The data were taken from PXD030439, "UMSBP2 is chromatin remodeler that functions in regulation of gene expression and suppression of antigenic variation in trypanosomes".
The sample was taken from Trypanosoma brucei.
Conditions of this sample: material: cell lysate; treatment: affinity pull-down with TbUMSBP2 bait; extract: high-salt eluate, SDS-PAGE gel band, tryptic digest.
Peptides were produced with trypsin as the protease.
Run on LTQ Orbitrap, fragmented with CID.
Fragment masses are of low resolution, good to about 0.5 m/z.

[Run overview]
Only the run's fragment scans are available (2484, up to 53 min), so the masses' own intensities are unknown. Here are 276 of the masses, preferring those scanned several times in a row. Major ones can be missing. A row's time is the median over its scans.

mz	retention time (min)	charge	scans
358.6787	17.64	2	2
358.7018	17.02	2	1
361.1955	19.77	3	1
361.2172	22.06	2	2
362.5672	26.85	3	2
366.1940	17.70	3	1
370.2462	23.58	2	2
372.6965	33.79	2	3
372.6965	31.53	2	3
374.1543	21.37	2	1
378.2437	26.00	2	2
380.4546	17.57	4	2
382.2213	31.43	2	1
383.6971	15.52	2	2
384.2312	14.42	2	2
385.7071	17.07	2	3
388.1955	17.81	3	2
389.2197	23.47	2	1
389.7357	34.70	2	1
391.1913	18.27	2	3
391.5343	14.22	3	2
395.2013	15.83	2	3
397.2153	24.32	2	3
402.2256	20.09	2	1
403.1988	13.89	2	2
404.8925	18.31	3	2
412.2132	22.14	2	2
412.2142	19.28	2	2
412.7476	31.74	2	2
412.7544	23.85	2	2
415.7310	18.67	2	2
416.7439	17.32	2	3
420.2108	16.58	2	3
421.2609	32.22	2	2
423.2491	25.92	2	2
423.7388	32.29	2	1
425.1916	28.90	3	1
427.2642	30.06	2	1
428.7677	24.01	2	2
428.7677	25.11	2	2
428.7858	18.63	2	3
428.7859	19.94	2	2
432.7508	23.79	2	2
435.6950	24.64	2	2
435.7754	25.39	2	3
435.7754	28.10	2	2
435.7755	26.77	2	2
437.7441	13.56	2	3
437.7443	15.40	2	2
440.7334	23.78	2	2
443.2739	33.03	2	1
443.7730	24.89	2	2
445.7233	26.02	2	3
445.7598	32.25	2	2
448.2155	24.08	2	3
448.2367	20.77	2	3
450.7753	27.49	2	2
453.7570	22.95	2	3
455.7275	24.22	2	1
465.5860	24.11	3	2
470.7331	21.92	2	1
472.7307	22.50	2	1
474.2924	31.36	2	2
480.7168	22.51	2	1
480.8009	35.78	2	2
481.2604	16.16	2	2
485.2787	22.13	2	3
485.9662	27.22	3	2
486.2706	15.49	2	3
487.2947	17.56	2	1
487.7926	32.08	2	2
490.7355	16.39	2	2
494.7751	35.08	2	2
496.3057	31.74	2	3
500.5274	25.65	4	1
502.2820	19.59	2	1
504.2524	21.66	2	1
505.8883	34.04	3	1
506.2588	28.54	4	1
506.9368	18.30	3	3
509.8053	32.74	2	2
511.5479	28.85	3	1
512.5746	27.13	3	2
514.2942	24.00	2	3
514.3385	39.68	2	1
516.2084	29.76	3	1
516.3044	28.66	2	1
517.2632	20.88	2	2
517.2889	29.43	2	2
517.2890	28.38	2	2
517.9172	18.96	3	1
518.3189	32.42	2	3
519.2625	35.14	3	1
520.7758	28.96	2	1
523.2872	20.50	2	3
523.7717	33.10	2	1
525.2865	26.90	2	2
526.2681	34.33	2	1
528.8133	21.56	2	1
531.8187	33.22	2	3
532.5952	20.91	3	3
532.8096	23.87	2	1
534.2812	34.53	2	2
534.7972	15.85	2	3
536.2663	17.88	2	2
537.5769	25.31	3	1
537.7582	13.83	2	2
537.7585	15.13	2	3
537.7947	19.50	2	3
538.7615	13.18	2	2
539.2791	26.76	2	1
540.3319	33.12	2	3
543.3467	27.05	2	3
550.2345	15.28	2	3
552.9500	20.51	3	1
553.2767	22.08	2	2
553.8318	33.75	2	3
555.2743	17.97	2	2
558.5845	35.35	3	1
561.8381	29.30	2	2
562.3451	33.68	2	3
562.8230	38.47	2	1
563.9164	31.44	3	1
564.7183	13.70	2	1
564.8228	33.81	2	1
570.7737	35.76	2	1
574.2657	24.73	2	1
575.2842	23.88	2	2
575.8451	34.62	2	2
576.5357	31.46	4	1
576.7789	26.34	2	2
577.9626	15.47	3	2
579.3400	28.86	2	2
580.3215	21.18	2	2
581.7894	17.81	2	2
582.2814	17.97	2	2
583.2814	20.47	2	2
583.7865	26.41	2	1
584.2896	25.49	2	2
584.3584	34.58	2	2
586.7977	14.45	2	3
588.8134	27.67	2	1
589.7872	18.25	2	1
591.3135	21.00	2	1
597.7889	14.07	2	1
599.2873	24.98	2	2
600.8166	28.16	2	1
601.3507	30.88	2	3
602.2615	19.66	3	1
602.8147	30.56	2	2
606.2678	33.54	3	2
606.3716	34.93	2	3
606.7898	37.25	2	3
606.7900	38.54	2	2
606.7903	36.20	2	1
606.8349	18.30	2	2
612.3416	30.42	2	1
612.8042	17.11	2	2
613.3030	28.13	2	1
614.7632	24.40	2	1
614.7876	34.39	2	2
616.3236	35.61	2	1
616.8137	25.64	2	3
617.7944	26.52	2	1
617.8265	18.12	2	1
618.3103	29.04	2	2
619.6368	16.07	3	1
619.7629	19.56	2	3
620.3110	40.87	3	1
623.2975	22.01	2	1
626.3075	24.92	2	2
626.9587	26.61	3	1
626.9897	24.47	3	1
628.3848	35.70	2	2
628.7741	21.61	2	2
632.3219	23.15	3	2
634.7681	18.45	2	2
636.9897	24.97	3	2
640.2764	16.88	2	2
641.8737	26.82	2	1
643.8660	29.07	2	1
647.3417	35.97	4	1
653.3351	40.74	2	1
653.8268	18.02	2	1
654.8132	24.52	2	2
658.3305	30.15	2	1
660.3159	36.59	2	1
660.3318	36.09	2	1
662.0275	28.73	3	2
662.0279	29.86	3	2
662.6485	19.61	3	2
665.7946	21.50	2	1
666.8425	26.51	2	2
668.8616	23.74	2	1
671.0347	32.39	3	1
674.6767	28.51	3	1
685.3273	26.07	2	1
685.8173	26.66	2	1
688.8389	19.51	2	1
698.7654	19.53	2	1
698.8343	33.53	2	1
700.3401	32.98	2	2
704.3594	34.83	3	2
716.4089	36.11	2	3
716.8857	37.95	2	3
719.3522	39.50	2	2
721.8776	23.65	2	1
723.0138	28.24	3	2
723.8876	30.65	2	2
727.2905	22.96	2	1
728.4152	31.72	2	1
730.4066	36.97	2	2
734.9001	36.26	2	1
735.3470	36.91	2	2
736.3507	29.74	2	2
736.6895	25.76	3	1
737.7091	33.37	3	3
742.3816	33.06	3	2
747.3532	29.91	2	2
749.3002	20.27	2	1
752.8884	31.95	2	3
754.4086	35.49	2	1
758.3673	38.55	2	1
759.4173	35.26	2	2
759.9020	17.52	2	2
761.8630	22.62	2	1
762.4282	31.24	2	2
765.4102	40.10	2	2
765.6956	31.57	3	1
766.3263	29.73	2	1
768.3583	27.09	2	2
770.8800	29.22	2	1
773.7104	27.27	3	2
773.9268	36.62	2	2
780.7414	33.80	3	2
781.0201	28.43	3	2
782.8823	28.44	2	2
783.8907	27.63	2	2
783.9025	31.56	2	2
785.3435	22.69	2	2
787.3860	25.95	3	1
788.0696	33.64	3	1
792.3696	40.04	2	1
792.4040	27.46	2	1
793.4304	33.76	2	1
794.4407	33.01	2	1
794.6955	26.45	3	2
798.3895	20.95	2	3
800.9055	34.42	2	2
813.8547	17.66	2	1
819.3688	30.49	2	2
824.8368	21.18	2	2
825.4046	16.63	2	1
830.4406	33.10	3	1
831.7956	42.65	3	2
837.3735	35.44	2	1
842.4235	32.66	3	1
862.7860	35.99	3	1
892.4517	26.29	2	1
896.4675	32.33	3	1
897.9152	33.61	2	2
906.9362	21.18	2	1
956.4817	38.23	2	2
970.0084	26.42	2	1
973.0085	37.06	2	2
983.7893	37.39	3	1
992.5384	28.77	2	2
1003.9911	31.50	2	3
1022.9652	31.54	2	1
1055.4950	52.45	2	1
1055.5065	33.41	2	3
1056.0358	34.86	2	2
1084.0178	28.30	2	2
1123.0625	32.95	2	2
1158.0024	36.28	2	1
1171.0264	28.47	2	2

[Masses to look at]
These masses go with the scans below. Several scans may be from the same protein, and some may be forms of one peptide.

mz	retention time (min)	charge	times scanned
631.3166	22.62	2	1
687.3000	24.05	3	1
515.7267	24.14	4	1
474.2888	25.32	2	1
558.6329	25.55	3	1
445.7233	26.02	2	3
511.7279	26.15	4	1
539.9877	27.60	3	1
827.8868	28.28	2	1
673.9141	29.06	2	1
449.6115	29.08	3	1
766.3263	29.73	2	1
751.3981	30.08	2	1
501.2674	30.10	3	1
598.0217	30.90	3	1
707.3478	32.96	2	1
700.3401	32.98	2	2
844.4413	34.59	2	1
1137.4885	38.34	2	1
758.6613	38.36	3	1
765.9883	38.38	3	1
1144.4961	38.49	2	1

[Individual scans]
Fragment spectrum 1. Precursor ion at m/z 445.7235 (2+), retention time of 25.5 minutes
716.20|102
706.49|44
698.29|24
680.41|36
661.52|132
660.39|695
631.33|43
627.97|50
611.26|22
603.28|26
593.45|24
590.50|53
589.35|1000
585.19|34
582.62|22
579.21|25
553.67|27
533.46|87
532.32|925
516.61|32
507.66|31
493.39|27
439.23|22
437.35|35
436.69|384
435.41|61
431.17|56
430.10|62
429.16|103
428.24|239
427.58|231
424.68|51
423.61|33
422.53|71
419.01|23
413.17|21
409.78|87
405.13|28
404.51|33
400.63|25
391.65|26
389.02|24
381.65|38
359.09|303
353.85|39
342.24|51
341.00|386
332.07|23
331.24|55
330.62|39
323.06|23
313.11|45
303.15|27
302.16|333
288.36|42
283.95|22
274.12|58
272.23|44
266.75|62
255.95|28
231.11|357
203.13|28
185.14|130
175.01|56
Identified fragments: y2 (288.36), y3 (435.41), y4 (532.32), y5 (589.35), y6 (660.39), b2 (231.11), b3 (302.16), b4 (359.09), b6 (603.28), b7 (716.20), b6-H2O (585.19), b7-H2O (698.29), a2 (203.13), a3 (274.12), a5 (428.24), prec-H2O++ (436.69), y4 iso1 (533.46), y5 iso1 (590.50), y6 iso1 (661.52)
Top hit: DDAGPFLR
Reliability: 0.99

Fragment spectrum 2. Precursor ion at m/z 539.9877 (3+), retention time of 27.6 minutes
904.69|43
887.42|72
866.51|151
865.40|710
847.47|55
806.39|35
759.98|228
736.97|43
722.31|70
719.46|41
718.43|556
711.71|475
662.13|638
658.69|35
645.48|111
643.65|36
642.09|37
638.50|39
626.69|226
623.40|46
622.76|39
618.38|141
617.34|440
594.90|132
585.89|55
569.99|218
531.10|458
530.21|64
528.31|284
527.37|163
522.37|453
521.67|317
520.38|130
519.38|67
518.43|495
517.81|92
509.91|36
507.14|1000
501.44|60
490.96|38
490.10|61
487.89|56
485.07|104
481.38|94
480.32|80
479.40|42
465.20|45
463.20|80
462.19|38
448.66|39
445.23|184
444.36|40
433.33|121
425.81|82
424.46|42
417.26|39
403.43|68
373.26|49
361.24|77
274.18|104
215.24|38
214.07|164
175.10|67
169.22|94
Identified fragments: y1 (175.10), y4 (531.10), y9++ (485.07), y10++ (520.38), y11++ (569.99), y12++ (626.69), y13++ (662.13), y14++ (711.71), y15++ (759.98), y15+++ (507.14), b5 (480.32), b8++ (361.24), a2 (169.22)
Top hit: VPVAIVAAAHASIKDR
Reliability: 0.99

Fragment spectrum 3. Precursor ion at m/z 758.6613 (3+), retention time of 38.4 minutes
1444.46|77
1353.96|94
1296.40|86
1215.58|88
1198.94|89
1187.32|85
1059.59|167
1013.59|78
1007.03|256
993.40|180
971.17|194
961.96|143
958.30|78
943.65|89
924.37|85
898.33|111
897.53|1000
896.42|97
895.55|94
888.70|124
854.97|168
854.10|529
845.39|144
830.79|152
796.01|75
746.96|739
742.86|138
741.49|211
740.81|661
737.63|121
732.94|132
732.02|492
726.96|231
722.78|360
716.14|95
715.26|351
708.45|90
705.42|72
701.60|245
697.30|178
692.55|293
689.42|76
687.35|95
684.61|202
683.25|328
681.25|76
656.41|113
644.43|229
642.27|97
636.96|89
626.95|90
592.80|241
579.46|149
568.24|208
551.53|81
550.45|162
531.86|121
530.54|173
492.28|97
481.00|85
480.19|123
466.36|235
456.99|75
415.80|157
Identified fragments: y4 (466.36), y6 (683.25), y7++ (415.80), y8 (958.30), y11++ (644.43), y12++ (701.60), y15++ (854.10), y16++ (897.53), y17++ (971.17), b5 (568.24), b6 (715.26), b11 (1215.58), b13 (1444.46), b13++ (722.78), b18++ (1007.03), y13-H2O++ (742.86), b6-H2O (697.30), b17-H2O++ (924.37), a6 (687.35), b6 iso1 (716.14)
Top hit: ADFFSFGTNDLTQM[+15.9949]GC[+57.0215]GFSR
Reliability: 0.99

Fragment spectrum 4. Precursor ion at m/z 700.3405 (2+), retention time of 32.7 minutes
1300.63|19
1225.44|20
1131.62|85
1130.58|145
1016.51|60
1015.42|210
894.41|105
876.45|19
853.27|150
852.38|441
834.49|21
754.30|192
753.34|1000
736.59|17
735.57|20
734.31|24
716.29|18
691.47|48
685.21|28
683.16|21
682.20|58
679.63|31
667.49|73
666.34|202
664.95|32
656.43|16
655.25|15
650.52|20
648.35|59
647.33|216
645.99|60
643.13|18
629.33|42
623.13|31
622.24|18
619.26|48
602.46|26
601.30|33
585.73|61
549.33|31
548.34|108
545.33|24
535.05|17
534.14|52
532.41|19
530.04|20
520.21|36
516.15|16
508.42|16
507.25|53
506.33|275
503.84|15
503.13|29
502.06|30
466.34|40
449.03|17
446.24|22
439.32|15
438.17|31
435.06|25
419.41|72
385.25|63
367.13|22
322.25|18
Identified fragments: y2 (322.25), y3 (419.41), y4 (506.33), y5 (666.34), y6 (753.34), y7 (852.38), y8 (1015.42), y9 (1130.58), b4 (385.25), b5 (548.34), b6 (647.33), b7 (734.31), b8 (894.41), y7-H2O (834.49), b6-H2O (629.33), b8-H2O (876.45), a5 (520.21), prec-H2O++ (691.47), y4 iso1 (507.25), b5 iso1 (549.33), y5 iso1 (667.49), y6 iso1 (754.30), y7 iso1 (853.27), y8 iso1 (1016.51), y9 iso1 (1131.62)
Top hit: VGLDYVSC[+57.0215]SPFR
Reliability: 0.99

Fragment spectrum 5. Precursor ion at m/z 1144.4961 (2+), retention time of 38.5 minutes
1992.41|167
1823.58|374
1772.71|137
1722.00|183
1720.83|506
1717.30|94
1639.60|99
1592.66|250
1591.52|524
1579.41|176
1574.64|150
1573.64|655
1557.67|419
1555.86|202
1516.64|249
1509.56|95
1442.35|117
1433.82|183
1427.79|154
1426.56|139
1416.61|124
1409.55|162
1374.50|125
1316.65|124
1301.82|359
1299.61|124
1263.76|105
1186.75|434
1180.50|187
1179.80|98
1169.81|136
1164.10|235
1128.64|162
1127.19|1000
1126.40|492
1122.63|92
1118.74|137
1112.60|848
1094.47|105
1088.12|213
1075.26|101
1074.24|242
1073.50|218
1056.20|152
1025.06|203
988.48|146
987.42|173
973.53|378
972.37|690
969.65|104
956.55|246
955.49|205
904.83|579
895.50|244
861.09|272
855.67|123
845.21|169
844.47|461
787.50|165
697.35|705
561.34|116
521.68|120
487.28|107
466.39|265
Compared with scan 3, this peptide measures about 14.02 Da heavier. The peaks in common include that scan's y4. Shifted by that mass, divided by the ion's charge: that scan's y6 to 697.35, y8 to 972.37, y15++ to 861.09, y16++ to 904.83.
Identified fragments: y4 (466.39), y6 (697.35), y7 (844.47), y8 (972.37), y9 (1073.50), y10 (1186.75), y11 (1301.82), y13 (1516.64), y14 (1573.64), y14++ (787.50), y15 (1720.83), y15++ (861.09), y16++ (904.83), b9 (987.42), b12 (1316.65), b14 (1591.52), y8-NH3 (955.49), b12-NH3 (1299.61), b13-H2O (1426.56), b13-NH3 (1427.79), y8 iso1 (973.53), y14 iso1 (1574.64), b14 iso1 (1592.66), y15 iso1 (1722.00)
Top hit: ADFFSFGTNDLTQM[+15.9949]GC[+71.0371]GFSR
Reliability: 0.70

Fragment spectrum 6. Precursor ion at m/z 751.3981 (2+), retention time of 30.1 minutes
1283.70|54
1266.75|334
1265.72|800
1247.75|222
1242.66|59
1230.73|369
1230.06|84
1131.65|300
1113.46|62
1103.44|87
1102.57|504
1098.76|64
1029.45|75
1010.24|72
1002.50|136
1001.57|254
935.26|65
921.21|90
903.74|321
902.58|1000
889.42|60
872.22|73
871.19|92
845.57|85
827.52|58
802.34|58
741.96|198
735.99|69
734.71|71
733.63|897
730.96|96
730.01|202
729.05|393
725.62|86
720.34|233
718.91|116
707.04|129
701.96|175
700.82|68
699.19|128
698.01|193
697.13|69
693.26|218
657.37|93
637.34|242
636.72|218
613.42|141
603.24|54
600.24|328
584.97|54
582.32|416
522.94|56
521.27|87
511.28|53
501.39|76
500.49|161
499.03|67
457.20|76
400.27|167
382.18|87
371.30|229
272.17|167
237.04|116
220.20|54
Identified fragments: y2 (272.17), y3 (371.30), y4 (500.49), y5 (613.42), y7 (845.57), y8 (902.58), y9 (1001.57), y10 (1102.57), y11 (1265.72), y12++ (701.96), b3 (400.27), b5 (600.24), b6 (657.37), b8 (889.42), b10 (1131.65), b11 (1230.73), y7-H2O (827.52), y11-H2O (1247.75), b2-NH3 (220.20), b3-H2O (382.18), b5-H2O (582.32), b10-H2O (1113.46), y8 iso1 (903.74), y10 iso1 (1103.44), y11 iso1 (1266.75)
Top hit: VHYTVGTMIEVPR
Reliability: 0.99

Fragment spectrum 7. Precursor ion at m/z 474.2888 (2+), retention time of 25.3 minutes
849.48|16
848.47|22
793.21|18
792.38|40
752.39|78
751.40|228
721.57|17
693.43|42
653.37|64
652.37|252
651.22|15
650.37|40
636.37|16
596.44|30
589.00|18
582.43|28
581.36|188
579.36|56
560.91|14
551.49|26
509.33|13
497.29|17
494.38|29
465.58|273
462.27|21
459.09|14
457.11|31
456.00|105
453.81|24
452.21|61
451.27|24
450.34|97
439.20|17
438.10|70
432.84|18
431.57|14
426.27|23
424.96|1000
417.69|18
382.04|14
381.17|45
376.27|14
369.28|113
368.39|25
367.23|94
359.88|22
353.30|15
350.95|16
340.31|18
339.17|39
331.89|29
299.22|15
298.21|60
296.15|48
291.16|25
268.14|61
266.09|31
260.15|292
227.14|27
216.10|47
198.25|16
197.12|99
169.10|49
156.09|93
Identified fragments: y1 (156.09), y2 (227.14), y3 (298.21), y4 (369.28), y6 (581.36), y6++ (291.16), y7 (652.37), y8 (751.40), y9 (848.47), y9++ (424.96), b2 (197.12), b3 (296.15), b4 (367.23), b6 (579.36), b7 (650.37), b9 (792.38), b5-H2O (462.27), a2 (169.10), a3 (268.14), a4 (339.17), a8 (693.43), prec-H2O++ (465.58), b4 iso1 (368.39), y6 iso1 (582.43), b7 iso1 (651.22), y7 iso1 (653.37), y8 iso1 (752.39), b9 iso1 (793.21)
Top hit: VPVAIVAAAH
Reliability: 0.99

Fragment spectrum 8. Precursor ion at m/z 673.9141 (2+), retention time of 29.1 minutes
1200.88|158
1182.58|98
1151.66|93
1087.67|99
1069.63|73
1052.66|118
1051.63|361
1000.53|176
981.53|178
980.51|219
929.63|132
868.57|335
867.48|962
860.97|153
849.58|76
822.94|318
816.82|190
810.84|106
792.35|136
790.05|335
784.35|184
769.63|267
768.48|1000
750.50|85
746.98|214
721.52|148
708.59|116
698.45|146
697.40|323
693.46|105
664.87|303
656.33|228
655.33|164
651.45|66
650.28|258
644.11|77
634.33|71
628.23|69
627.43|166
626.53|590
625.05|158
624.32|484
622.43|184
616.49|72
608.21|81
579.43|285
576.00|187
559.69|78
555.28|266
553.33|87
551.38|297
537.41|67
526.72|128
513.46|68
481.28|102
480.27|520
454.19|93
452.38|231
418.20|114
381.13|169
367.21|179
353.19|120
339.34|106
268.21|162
Compared with scan 2, the neutral mass is about 271.13 Da lighter. Shared peaks include that scan's b5. Moved by the same mass, divided by the ion's charge: scan 2's y14++ to 576.00 (y12++ here), y15++ to 624.32 (y13++ here).
Identified fragments: y4 (418.20), y5 (555.28), y6 (626.53), y7 (697.40), y8 (768.48), y9 (867.48), y10 (980.51), y11 (1051.63), y12++ (576.00), y13++ (624.32), b4 (367.21), b5 (480.27), b6 (579.43), b7 (650.28), b8 (721.52), b9 (792.35), b10 (929.63), b11 (1000.53), b12 (1087.67), y5-H2O (537.41), y9-H2O (849.58), b12-H2O (1069.63), b13-H2O (1182.58), a3 (268.21), a5 (452.38), a6 (551.38), a7 (622.43), a8 (693.46), prec-H2O++ (664.87), b5 iso1 (481.28), y6 iso1 (627.43), b7 iso1 (651.45), y7 iso1 (698.45), y8 iso1 (769.63), y9 iso1 (868.57), y11 iso1 (1052.66)
Top hit: VPVAIVAAAHASIK
Reliability: 0.99

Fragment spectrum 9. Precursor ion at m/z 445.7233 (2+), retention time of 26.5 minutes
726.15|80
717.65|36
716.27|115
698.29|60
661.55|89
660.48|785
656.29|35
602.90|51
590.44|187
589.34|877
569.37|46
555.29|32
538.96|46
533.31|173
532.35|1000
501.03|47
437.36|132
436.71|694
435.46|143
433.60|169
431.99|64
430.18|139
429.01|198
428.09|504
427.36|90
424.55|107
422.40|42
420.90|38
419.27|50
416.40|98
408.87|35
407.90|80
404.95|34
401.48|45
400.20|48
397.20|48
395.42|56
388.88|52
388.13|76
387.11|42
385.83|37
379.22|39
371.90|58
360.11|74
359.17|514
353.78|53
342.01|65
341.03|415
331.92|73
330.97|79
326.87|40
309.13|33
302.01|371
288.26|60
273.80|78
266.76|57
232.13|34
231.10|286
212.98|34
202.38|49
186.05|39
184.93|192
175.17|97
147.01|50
The same precursor as scan 1. The peaks in common include that scan's b3, b4, b7, y2, y3, y4, y5 and y6.
Identified fragments: y1 (175.17), y2 (288.26), y3 (435.46), y4 (532.35), y5 (589.34), y6 (660.48), b2 (231.10), b3 (302.01), b4 (359.17), b7 (716.27), b7-H2O (698.29), prec-H2O++ (436.71), b4 iso1 (360.11), y4 iso1 (533.31), y5 iso1 (590.44), y6 iso1 (661.55)
Top hit: DDAGPFLR
Reliability: 0.99

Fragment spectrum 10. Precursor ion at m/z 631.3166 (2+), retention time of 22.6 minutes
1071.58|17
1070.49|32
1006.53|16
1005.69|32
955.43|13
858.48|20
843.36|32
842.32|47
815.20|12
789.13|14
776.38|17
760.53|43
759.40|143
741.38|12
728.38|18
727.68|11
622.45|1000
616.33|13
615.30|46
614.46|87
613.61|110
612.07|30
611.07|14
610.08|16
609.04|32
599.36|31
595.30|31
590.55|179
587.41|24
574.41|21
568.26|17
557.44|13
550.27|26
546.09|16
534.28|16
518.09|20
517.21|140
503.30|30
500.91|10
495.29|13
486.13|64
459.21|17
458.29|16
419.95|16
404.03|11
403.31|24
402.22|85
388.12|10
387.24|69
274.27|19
Identified fragments: y3 (402.22), y4 (517.21), y6 (759.40), y8 (1005.69), b3-NH3 (387.24), b4-NH3 (486.13), b7-H2O (842.32), b9-NH3 (1070.49), prec-H2O++ (622.45), b3-NH3 iso1 (388.12), y3 iso1 (403.31), y4 iso1 (518.09), y6 iso1 (760.53), y8 iso1 (1006.53), b9-NH3 iso1 (1071.58)
Top hit: QQM[+15.9949]VELDQVR
Reliability: 0.99

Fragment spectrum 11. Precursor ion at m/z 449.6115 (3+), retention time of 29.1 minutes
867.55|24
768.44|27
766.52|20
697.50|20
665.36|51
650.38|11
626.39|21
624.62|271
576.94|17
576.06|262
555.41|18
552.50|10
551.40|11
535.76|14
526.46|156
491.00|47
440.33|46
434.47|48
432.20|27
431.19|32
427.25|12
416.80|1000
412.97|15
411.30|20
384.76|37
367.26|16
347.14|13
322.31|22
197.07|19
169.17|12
The same neutral mass as scan 8, at another charge and at about the same time. Shared peaks include that scan's b4, y6, y7, y8, y9, y12++ and y13++.
Identified fragments: y6 (626.39), y7 (697.50), y8 (768.44), y8++ (384.76), y9 (867.55), y9++ (434.47), y10++ (491.00), y11++ (526.46), y12++ (576.06), y13++ (624.62), y13+++ (416.80), b4 (367.26)
Top hit: VPVAIVAAAHASIK
Reliability: 0.99

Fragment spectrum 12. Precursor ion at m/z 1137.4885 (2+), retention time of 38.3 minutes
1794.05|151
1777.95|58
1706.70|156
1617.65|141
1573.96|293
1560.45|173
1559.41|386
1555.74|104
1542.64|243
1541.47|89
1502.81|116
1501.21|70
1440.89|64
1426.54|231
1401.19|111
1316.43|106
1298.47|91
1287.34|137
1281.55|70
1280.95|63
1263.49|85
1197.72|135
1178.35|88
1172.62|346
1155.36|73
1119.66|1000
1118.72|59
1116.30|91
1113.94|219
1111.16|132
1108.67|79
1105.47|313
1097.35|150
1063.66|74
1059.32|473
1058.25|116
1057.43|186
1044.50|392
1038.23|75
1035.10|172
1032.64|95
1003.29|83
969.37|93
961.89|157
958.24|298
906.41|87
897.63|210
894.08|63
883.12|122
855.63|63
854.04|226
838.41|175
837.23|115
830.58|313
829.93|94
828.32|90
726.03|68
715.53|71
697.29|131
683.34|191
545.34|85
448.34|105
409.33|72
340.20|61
The same neutral mass as scan 3, in a different charge state and at about the same time. The peaks in common include scan 3's b6, y6, y8, y15++ and y16++.
Identified fragments: y3 (409.33), y6 (683.34), y7 (830.58), y8 (958.24), y9 (1059.32), y10 (1172.62), y11 (1287.34), y13 (1502.81), y14 (1559.41), y15 (1706.70), y15++ (854.04), y16++ (897.63), y18++ (1044.50), b6 (715.53), b12 (1316.43), y4-H2O (448.34), y10-NH3 (1155.36), y14-NH3 (1542.64), b6-H2O (697.29), b9-H2O (969.37), b12-H2O (1298.47), b13-H2O (1426.54), y14 iso1 (1560.45)
Top hit: ADFFSFGTNDLTQM[+15.9949]GC[+57.0215]GFSR
Reliability: 0.99

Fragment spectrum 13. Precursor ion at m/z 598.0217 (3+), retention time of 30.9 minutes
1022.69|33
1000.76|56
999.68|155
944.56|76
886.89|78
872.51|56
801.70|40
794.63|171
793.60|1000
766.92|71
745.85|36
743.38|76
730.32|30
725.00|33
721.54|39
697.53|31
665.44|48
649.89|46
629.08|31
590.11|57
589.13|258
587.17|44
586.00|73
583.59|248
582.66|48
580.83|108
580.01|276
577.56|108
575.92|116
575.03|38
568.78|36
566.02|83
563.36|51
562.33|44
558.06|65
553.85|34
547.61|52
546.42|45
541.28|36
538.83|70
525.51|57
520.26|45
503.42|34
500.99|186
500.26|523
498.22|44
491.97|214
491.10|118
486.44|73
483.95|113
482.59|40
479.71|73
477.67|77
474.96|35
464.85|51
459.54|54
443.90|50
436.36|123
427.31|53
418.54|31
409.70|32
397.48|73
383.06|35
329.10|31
Identified fragments: y4 (486.44), y5 (583.59), y7 (793.60), y10++ (525.51), b8 (743.38), b9++ (436.36), b11 (999.68), b11++ (500.26), y7 iso1 (794.63), b11 iso1 (1000.76)
Top hit: KGASSQALQGAPLPVVIR
Reliability: 0.90

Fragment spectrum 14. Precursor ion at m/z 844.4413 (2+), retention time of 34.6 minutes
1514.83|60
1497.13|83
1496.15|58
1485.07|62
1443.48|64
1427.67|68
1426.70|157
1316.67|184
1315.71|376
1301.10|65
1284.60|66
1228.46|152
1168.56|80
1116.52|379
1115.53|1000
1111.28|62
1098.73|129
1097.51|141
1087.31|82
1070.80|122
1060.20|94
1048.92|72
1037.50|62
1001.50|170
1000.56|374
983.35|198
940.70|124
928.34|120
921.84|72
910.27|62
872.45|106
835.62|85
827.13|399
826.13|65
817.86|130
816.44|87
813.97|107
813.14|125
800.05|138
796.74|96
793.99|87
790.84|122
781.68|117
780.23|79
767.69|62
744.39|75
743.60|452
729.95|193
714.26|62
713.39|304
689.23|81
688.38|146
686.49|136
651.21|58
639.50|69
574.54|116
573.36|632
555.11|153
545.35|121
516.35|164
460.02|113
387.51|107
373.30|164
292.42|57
Identified fragments: y4 (516.35), y6 (686.49), y7 (743.60), y8 (872.45), y9 (1000.56), y12 (1315.71), b3 (373.30), b6 (688.38), b7 (816.44), y13-NH3 (1426.70), y13-H2O++ (713.39), b8-NH3 (928.34), b10-H2O (1097.51), b12-NH3 (1284.60), a5 (545.35), y5 or b5 (573.36), y10 or b10 (1115.53), prec-H2O++ (835.62), b6 iso1 (689.23), y9 iso1 (1001.50), y12 iso1 (1316.67), y13-NH3 iso1 (1427.67)
Top hit: PFQSIDQEGIGELVR
Reliability: 0.99

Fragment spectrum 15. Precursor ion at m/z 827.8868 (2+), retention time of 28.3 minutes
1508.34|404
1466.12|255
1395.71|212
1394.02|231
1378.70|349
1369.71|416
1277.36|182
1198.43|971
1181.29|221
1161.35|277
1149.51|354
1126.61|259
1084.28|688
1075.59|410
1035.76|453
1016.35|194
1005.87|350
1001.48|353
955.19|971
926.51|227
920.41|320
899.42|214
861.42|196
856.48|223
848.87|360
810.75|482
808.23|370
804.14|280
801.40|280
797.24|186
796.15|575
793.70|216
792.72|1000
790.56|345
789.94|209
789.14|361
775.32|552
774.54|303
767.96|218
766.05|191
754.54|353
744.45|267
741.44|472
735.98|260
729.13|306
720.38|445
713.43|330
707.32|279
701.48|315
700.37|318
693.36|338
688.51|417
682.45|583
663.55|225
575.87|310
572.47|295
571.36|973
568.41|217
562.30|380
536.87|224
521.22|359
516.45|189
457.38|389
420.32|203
Identified fragments: y4 (457.38), y5 (571.36), y6 (700.37), y9 (1075.59), b7 (808.23), b8 (955.19), b9 (1084.28), b10 (1198.43), b10-NH3 (1181.29), y11 or b11-H2O (1277.36), y5 iso1 (572.47)
Top hit: YVDDSEVFENPVNK
Reliability: 0.99

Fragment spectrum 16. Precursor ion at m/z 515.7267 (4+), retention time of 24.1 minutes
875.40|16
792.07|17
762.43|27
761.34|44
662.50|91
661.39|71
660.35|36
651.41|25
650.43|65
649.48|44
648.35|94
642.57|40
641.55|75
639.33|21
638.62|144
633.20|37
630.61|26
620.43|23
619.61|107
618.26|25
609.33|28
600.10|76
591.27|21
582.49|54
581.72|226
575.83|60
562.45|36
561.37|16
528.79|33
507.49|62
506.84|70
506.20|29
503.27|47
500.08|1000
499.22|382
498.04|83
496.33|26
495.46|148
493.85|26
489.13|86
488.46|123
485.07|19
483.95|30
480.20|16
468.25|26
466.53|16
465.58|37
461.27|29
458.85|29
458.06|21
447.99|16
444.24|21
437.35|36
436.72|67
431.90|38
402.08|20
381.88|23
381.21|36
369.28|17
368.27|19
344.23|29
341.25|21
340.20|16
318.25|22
Identified fragments: y3 (444.24), y4 (591.27), y5 (648.35), y6 (761.34), y16+++ (581.72), y17+++ (619.61), b3 (318.25), y18+++ or b18+++ (638.62), y5 iso1 (649.48), y6 iso1 (762.43)
Top hit: M[+15.9949]GIC[+57.0215]GEHGGDPATIGFC[+57.0215]HK
Reliability: 0.99

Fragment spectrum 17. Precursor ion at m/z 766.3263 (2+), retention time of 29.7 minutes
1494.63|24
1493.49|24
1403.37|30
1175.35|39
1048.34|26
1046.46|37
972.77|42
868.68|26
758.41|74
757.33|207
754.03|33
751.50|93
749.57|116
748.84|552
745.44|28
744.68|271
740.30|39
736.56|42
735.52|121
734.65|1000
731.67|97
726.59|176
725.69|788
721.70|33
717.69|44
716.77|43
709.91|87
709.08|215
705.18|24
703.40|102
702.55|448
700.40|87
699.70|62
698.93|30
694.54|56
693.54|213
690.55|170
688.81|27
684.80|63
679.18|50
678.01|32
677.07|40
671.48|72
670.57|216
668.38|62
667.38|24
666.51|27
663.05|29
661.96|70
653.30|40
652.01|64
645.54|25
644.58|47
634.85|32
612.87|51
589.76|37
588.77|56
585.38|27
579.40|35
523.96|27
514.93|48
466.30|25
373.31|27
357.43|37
Identified fragments: none
Top hit: no reliable match

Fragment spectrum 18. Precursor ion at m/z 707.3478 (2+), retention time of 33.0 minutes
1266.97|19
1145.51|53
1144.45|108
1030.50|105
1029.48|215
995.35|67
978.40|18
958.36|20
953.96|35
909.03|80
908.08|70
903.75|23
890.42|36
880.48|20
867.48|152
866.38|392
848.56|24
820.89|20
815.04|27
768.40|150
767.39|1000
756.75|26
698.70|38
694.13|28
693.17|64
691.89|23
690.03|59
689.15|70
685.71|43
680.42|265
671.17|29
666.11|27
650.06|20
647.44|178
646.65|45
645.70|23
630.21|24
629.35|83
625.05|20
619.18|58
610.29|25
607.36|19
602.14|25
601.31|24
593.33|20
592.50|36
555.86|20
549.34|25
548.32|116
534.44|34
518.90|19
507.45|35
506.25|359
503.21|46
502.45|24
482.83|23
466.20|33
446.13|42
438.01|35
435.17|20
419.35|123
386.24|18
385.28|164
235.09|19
Relative to scan 4, the neutral mass is about 14.01 Da heavier. Recurring here: scan 4's b4, b5, b6, y3 and y4. Moved by the same mass: that scan's y5 to 680.42, y6 to 767.39, y7 to 866.38, y8 to 1029.48, y9 to 1144.45.
Identified fragments: y3 (419.35), y4 (506.25), y5 (680.42), y6 (767.39), y7 (866.38), y8 (1029.48), y9 (1144.45), b4 (385.28), b5 (548.32), b6 (647.44), b9 (995.35), y7-H2O (848.56), b8-H2O (890.42), a8 (880.48), b6-H2O or y10++ (629.35), b4 iso1 (386.24), b5 iso1 (549.34), y6 iso1 (768.40), y7 iso1 (867.48), y8 iso1 (1030.50), y9 iso1 (1145.51)
Top hit: VGLDYVSC[+71.0371]SPFR
Reliability: 0.90

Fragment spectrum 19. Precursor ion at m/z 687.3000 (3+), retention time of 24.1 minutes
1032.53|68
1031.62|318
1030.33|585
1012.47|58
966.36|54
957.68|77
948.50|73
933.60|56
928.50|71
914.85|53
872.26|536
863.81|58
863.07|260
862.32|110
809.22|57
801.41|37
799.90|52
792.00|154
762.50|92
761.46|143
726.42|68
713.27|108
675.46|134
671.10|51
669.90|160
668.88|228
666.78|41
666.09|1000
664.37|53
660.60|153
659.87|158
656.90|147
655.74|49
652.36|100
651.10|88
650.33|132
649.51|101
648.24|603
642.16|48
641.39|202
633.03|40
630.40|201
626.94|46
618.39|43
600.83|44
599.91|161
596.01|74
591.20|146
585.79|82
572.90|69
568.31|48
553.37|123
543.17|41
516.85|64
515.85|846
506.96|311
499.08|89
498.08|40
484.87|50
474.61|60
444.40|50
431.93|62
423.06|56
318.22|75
Same neutral mass as scan 16, in a different charge state and at about the same time. Recurring here: that scan's b3, y4, y5 and y6.
Identified fragments: y4 (591.20), y5 (648.24), y6 (761.46), y7 (862.32), y12++ (630.40), y15++ (792.00), y16++ (872.26), y17++ (928.50), b3 (318.22), b10 (1030.33), b12++ (599.91), b13++ (650.33), b13-H2O++ (641.39), y9++ or b10++ (515.85), y6 iso1 (762.50)
Top hit: M[+15.9949]GIC[+57.0215]GEHGGDPATIGFC[+57.0215]HK
Reliability: 0.99

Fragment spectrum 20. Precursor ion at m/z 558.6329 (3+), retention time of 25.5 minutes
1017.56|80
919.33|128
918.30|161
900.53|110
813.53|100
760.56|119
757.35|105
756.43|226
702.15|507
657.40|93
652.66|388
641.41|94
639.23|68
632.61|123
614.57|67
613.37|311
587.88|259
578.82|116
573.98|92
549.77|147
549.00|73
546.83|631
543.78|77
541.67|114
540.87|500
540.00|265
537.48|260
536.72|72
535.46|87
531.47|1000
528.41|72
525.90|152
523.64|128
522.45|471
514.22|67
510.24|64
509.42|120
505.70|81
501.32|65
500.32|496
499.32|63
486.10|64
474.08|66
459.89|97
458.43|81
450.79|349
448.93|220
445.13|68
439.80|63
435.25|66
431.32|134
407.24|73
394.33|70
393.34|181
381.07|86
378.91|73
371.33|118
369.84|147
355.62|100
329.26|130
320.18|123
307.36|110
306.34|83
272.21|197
Relative to scan 6, this peptide measures about 172.10 Da heavier. The peaks in common include that scan's y2, y3, y4 and y5. Moved by the same mass: that scan's y7 to 1017.56 (y9 here).
Identified fragments: y2 (272.21), y3 (371.33), y4 (500.32), y5 (613.37), y5++ (307.36), y6 (760.56), y7++ (431.32), y8++ (459.89), y9 (1017.56), y9++ (509.42), y11++ (641.41), b3 (393.34), b5 (657.40), b5++ (329.26), b6 (756.43), b6++ (378.91), b7 (813.53), b7++ (407.24), b9++ (531.47), b10++ (587.88), b11++ (652.66), b12++ (702.15), y8-H2O (900.53), y8-H2O++ (450.79), b8-H2O++ (448.93), b9-H2O++ (522.45), b10-H2O++ (578.82), a4 (528.41), y4 iso1 (501.32), y5 iso1 (614.57), b6 iso1 (757.35)
Top hit: RVHYTVGTM[+15.9949]IEVPR
Reliability: 0.99

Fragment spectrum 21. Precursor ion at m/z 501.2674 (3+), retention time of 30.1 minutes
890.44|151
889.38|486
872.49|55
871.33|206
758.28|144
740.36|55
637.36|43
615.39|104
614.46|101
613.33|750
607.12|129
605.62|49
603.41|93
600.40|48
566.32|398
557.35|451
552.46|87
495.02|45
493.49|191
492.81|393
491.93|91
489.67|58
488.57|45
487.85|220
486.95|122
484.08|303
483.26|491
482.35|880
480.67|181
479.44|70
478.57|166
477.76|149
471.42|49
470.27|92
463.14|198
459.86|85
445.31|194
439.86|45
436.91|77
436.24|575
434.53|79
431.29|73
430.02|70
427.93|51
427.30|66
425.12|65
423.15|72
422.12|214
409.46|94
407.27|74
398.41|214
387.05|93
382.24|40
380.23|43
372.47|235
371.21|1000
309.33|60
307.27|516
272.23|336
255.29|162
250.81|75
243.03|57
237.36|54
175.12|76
Same neutral mass as scan 6, in a different charge state and at about the same time. The peaks in common include that scan's b5, b8, y2, y3 and y5.
Identified fragments: y1 (175.12), y2 (272.23), y3 (371.21), y5 (613.33), y5++ (307.27), b5 (600.40), b7 (758.28), b8 (889.38), b8++ (445.31), b10++ (566.32), b3-H2O (382.24), b7-H2O (740.36), b8-H2O (871.33), b8-H2O++ (436.24), b10-H2O++ (557.35), y5 iso1 (614.46), b8-H2O iso1 (872.49), b8 iso1 (890.44)
Top hit: VHYTVGTMIEVPR
Reliability: 0.99

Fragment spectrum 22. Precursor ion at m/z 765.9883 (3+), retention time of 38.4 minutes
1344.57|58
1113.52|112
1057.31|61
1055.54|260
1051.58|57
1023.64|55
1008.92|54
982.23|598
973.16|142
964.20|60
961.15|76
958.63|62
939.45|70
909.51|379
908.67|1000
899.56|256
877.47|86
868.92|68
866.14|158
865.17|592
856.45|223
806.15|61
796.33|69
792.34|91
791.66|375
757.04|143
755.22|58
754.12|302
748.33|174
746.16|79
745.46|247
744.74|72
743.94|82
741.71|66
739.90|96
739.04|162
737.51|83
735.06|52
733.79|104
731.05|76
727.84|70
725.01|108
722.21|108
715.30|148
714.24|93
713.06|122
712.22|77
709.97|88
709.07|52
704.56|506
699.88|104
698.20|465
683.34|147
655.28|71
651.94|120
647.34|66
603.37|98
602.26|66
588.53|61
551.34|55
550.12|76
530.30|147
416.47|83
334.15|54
Against scan 12, the neutral mass is about 21.98 Da heavier. Shared peaks include that scan's b6 and y6. Shifted by that mass, divided by the ion's charge: scan 12's y15++ to 865.17, y16++ to 908.67, y18++ to 1055.54.
Identified fragments: y6 (683.34), y9++ (530.30), y11++ (655.28), y12++ (712.22), y14++ (791.66), y15++ (865.17), y16++ (908.67), y17++ (982.23), y18++ (1055.54), b3 (334.15), b6 (715.30), b13++ (733.79), y16-H2O++ (899.56), b13-H2O++ (725.01), b18-H2O++ (1008.92)
Top hit: ADFFSFGTNDLTQM[+15.9949]GC[+57.0215]GFSR + a sodium ion in place of a proton (+21.982 Da) (site open)
Reliability: 0.90

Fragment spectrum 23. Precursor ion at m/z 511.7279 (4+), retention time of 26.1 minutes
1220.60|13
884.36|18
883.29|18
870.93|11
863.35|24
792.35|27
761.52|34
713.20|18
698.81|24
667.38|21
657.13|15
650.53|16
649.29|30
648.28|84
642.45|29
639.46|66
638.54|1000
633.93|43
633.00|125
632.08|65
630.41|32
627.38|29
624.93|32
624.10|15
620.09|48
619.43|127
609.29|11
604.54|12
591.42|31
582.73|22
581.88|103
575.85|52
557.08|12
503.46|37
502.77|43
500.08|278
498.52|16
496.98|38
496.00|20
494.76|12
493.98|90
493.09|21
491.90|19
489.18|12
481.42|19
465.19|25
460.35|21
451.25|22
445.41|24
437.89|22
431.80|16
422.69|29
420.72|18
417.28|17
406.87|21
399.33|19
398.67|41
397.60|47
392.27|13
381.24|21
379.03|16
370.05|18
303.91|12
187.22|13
Relative to scan 16, the neutral mass is about 16.00 Da lighter. Shared peaks include that scan's y4, y6, y16+++ and y17+++.
Identified fragments: y4 (591.42), y6 (761.52), y6++ (381.24), y16+++ (581.88), y17+++ (619.43), y18+++ (638.54), b13++ (642.45), y5 or b6 (648.28)
Top hit: MGIC[+57.0215]GEHGGDPATIGFC[+57.0215]HK
Reliability: 0.99

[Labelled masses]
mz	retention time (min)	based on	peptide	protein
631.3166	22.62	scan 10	QQM[+15.9949]VELDQVR	Flagellar attachment zone protein 1 conserved domain-containing protein (Q38FS0)
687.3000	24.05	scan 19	M[+15.9949]GIC[+57.0215]GEHGGDPATIGFC[+57.0215]HK	Pyruvate, phosphate dikinase (Q385E1)
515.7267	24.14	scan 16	M[+15.9949]GIC[+57.0215]GEHGGDPATIGFC[+57.0215]HK	Pyruvate, phosphate dikinase (Q385E1)
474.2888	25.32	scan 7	VPVAIVAAAH	Pyruvate, phosphate dikinase (Q385E1)
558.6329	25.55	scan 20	RVHYTVGTM[+15.9949]IEVPR	Pyruvate, phosphate dikinase (Q385E1)
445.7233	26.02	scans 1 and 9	DDAGPFLR	Pyruvate, phosphate dikinase (Q385E1)
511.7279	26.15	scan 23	MGIC[+57.0215]GEHGGDPATIGFC[+57.0215]HK	Pyruvate, phosphate dikinase (Q385E1)
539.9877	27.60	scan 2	VPVAIVAAAHASIKDR	Pyruvate, phosphate dikinase (Q385E1)
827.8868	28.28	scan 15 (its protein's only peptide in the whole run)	YVDDSEVFENPVNK	ESF1 RRM domain-containing protein (Q38AI3) (rests on one peptide)
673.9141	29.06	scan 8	VPVAIVAAAHASIK	Pyruvate, phosphate dikinase (Q385E1)
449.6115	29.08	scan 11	VPVAIVAAAHASIK	Pyruvate, phosphate dikinase (Q385E1)
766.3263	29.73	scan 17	not assigned	-
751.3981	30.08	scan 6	VHYTVGTMIEVPR	Pyruvate, phosphate dikinase (Q385E1)
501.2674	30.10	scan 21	VHYTVGTMIEVPR	Pyruvate, phosphate dikinase (Q385E1)
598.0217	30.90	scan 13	KGASSQALQGAPLPVVIR	Flagellar attachment zone protein 1 conserved domain-containing protein (Q38FS0)
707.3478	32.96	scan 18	VGLDYVSC[+71.0371]SPFR	Pyruvate, phosphate dikinase (Q385E1)
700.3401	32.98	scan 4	VGLDYVSC[+57.0215]SPFR	Pyruvate, phosphate dikinase (Q385E1)
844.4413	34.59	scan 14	PFQSIDQEGIGELVR	Pyruvate, phosphate dikinase (Q385E1)
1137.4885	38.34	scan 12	ADFFSFGTNDLTQM[+15.9949]GC[+57.0215]GFSR	Pyruvate, phosphate dikinase (Q385E1)
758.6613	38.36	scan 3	ADFFSFGTNDLTQM[+15.9949]GC[+57.0215]GFSR	Pyruvate, phosphate dikinase (Q385E1)
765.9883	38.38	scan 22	ADFFSFGTNDLTQM[+15.9949]GC[+57.0215]GFSR + a sodium ion in place of a proton (+21.982 Da) (site open)	Pyruvate, phosphate dikinase (Q385E1)
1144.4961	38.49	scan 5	ADFFSFGTNDLTQM[+15.9949]GC[+71.0371]GFSR (uncertain)	Pyruvate, phosphate dikinase (Q385E1), if the peptide is right

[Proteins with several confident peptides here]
- Scans 1, 2, 3, 4, 6, 7, 8, 9, 11, 12, 14, 16, 18, 19, 20, 21, 22 and 23: 10 peptides of Pyruvate, phosphate dikinase (Tb11.02.4150, Q385E1). These scans cover residues 760-773, 785-812, 824-838 and 853-899 of its 913 residues. Scan 5 may belong here too.
- Scans 10 and 13: 2 peptides of Flagellar attachment zone protein 1 conserved domain-containing protein (Tb09.160.1160, Q38FS0). These scans cover residues 120-129 and 224-241 of its 757 residues.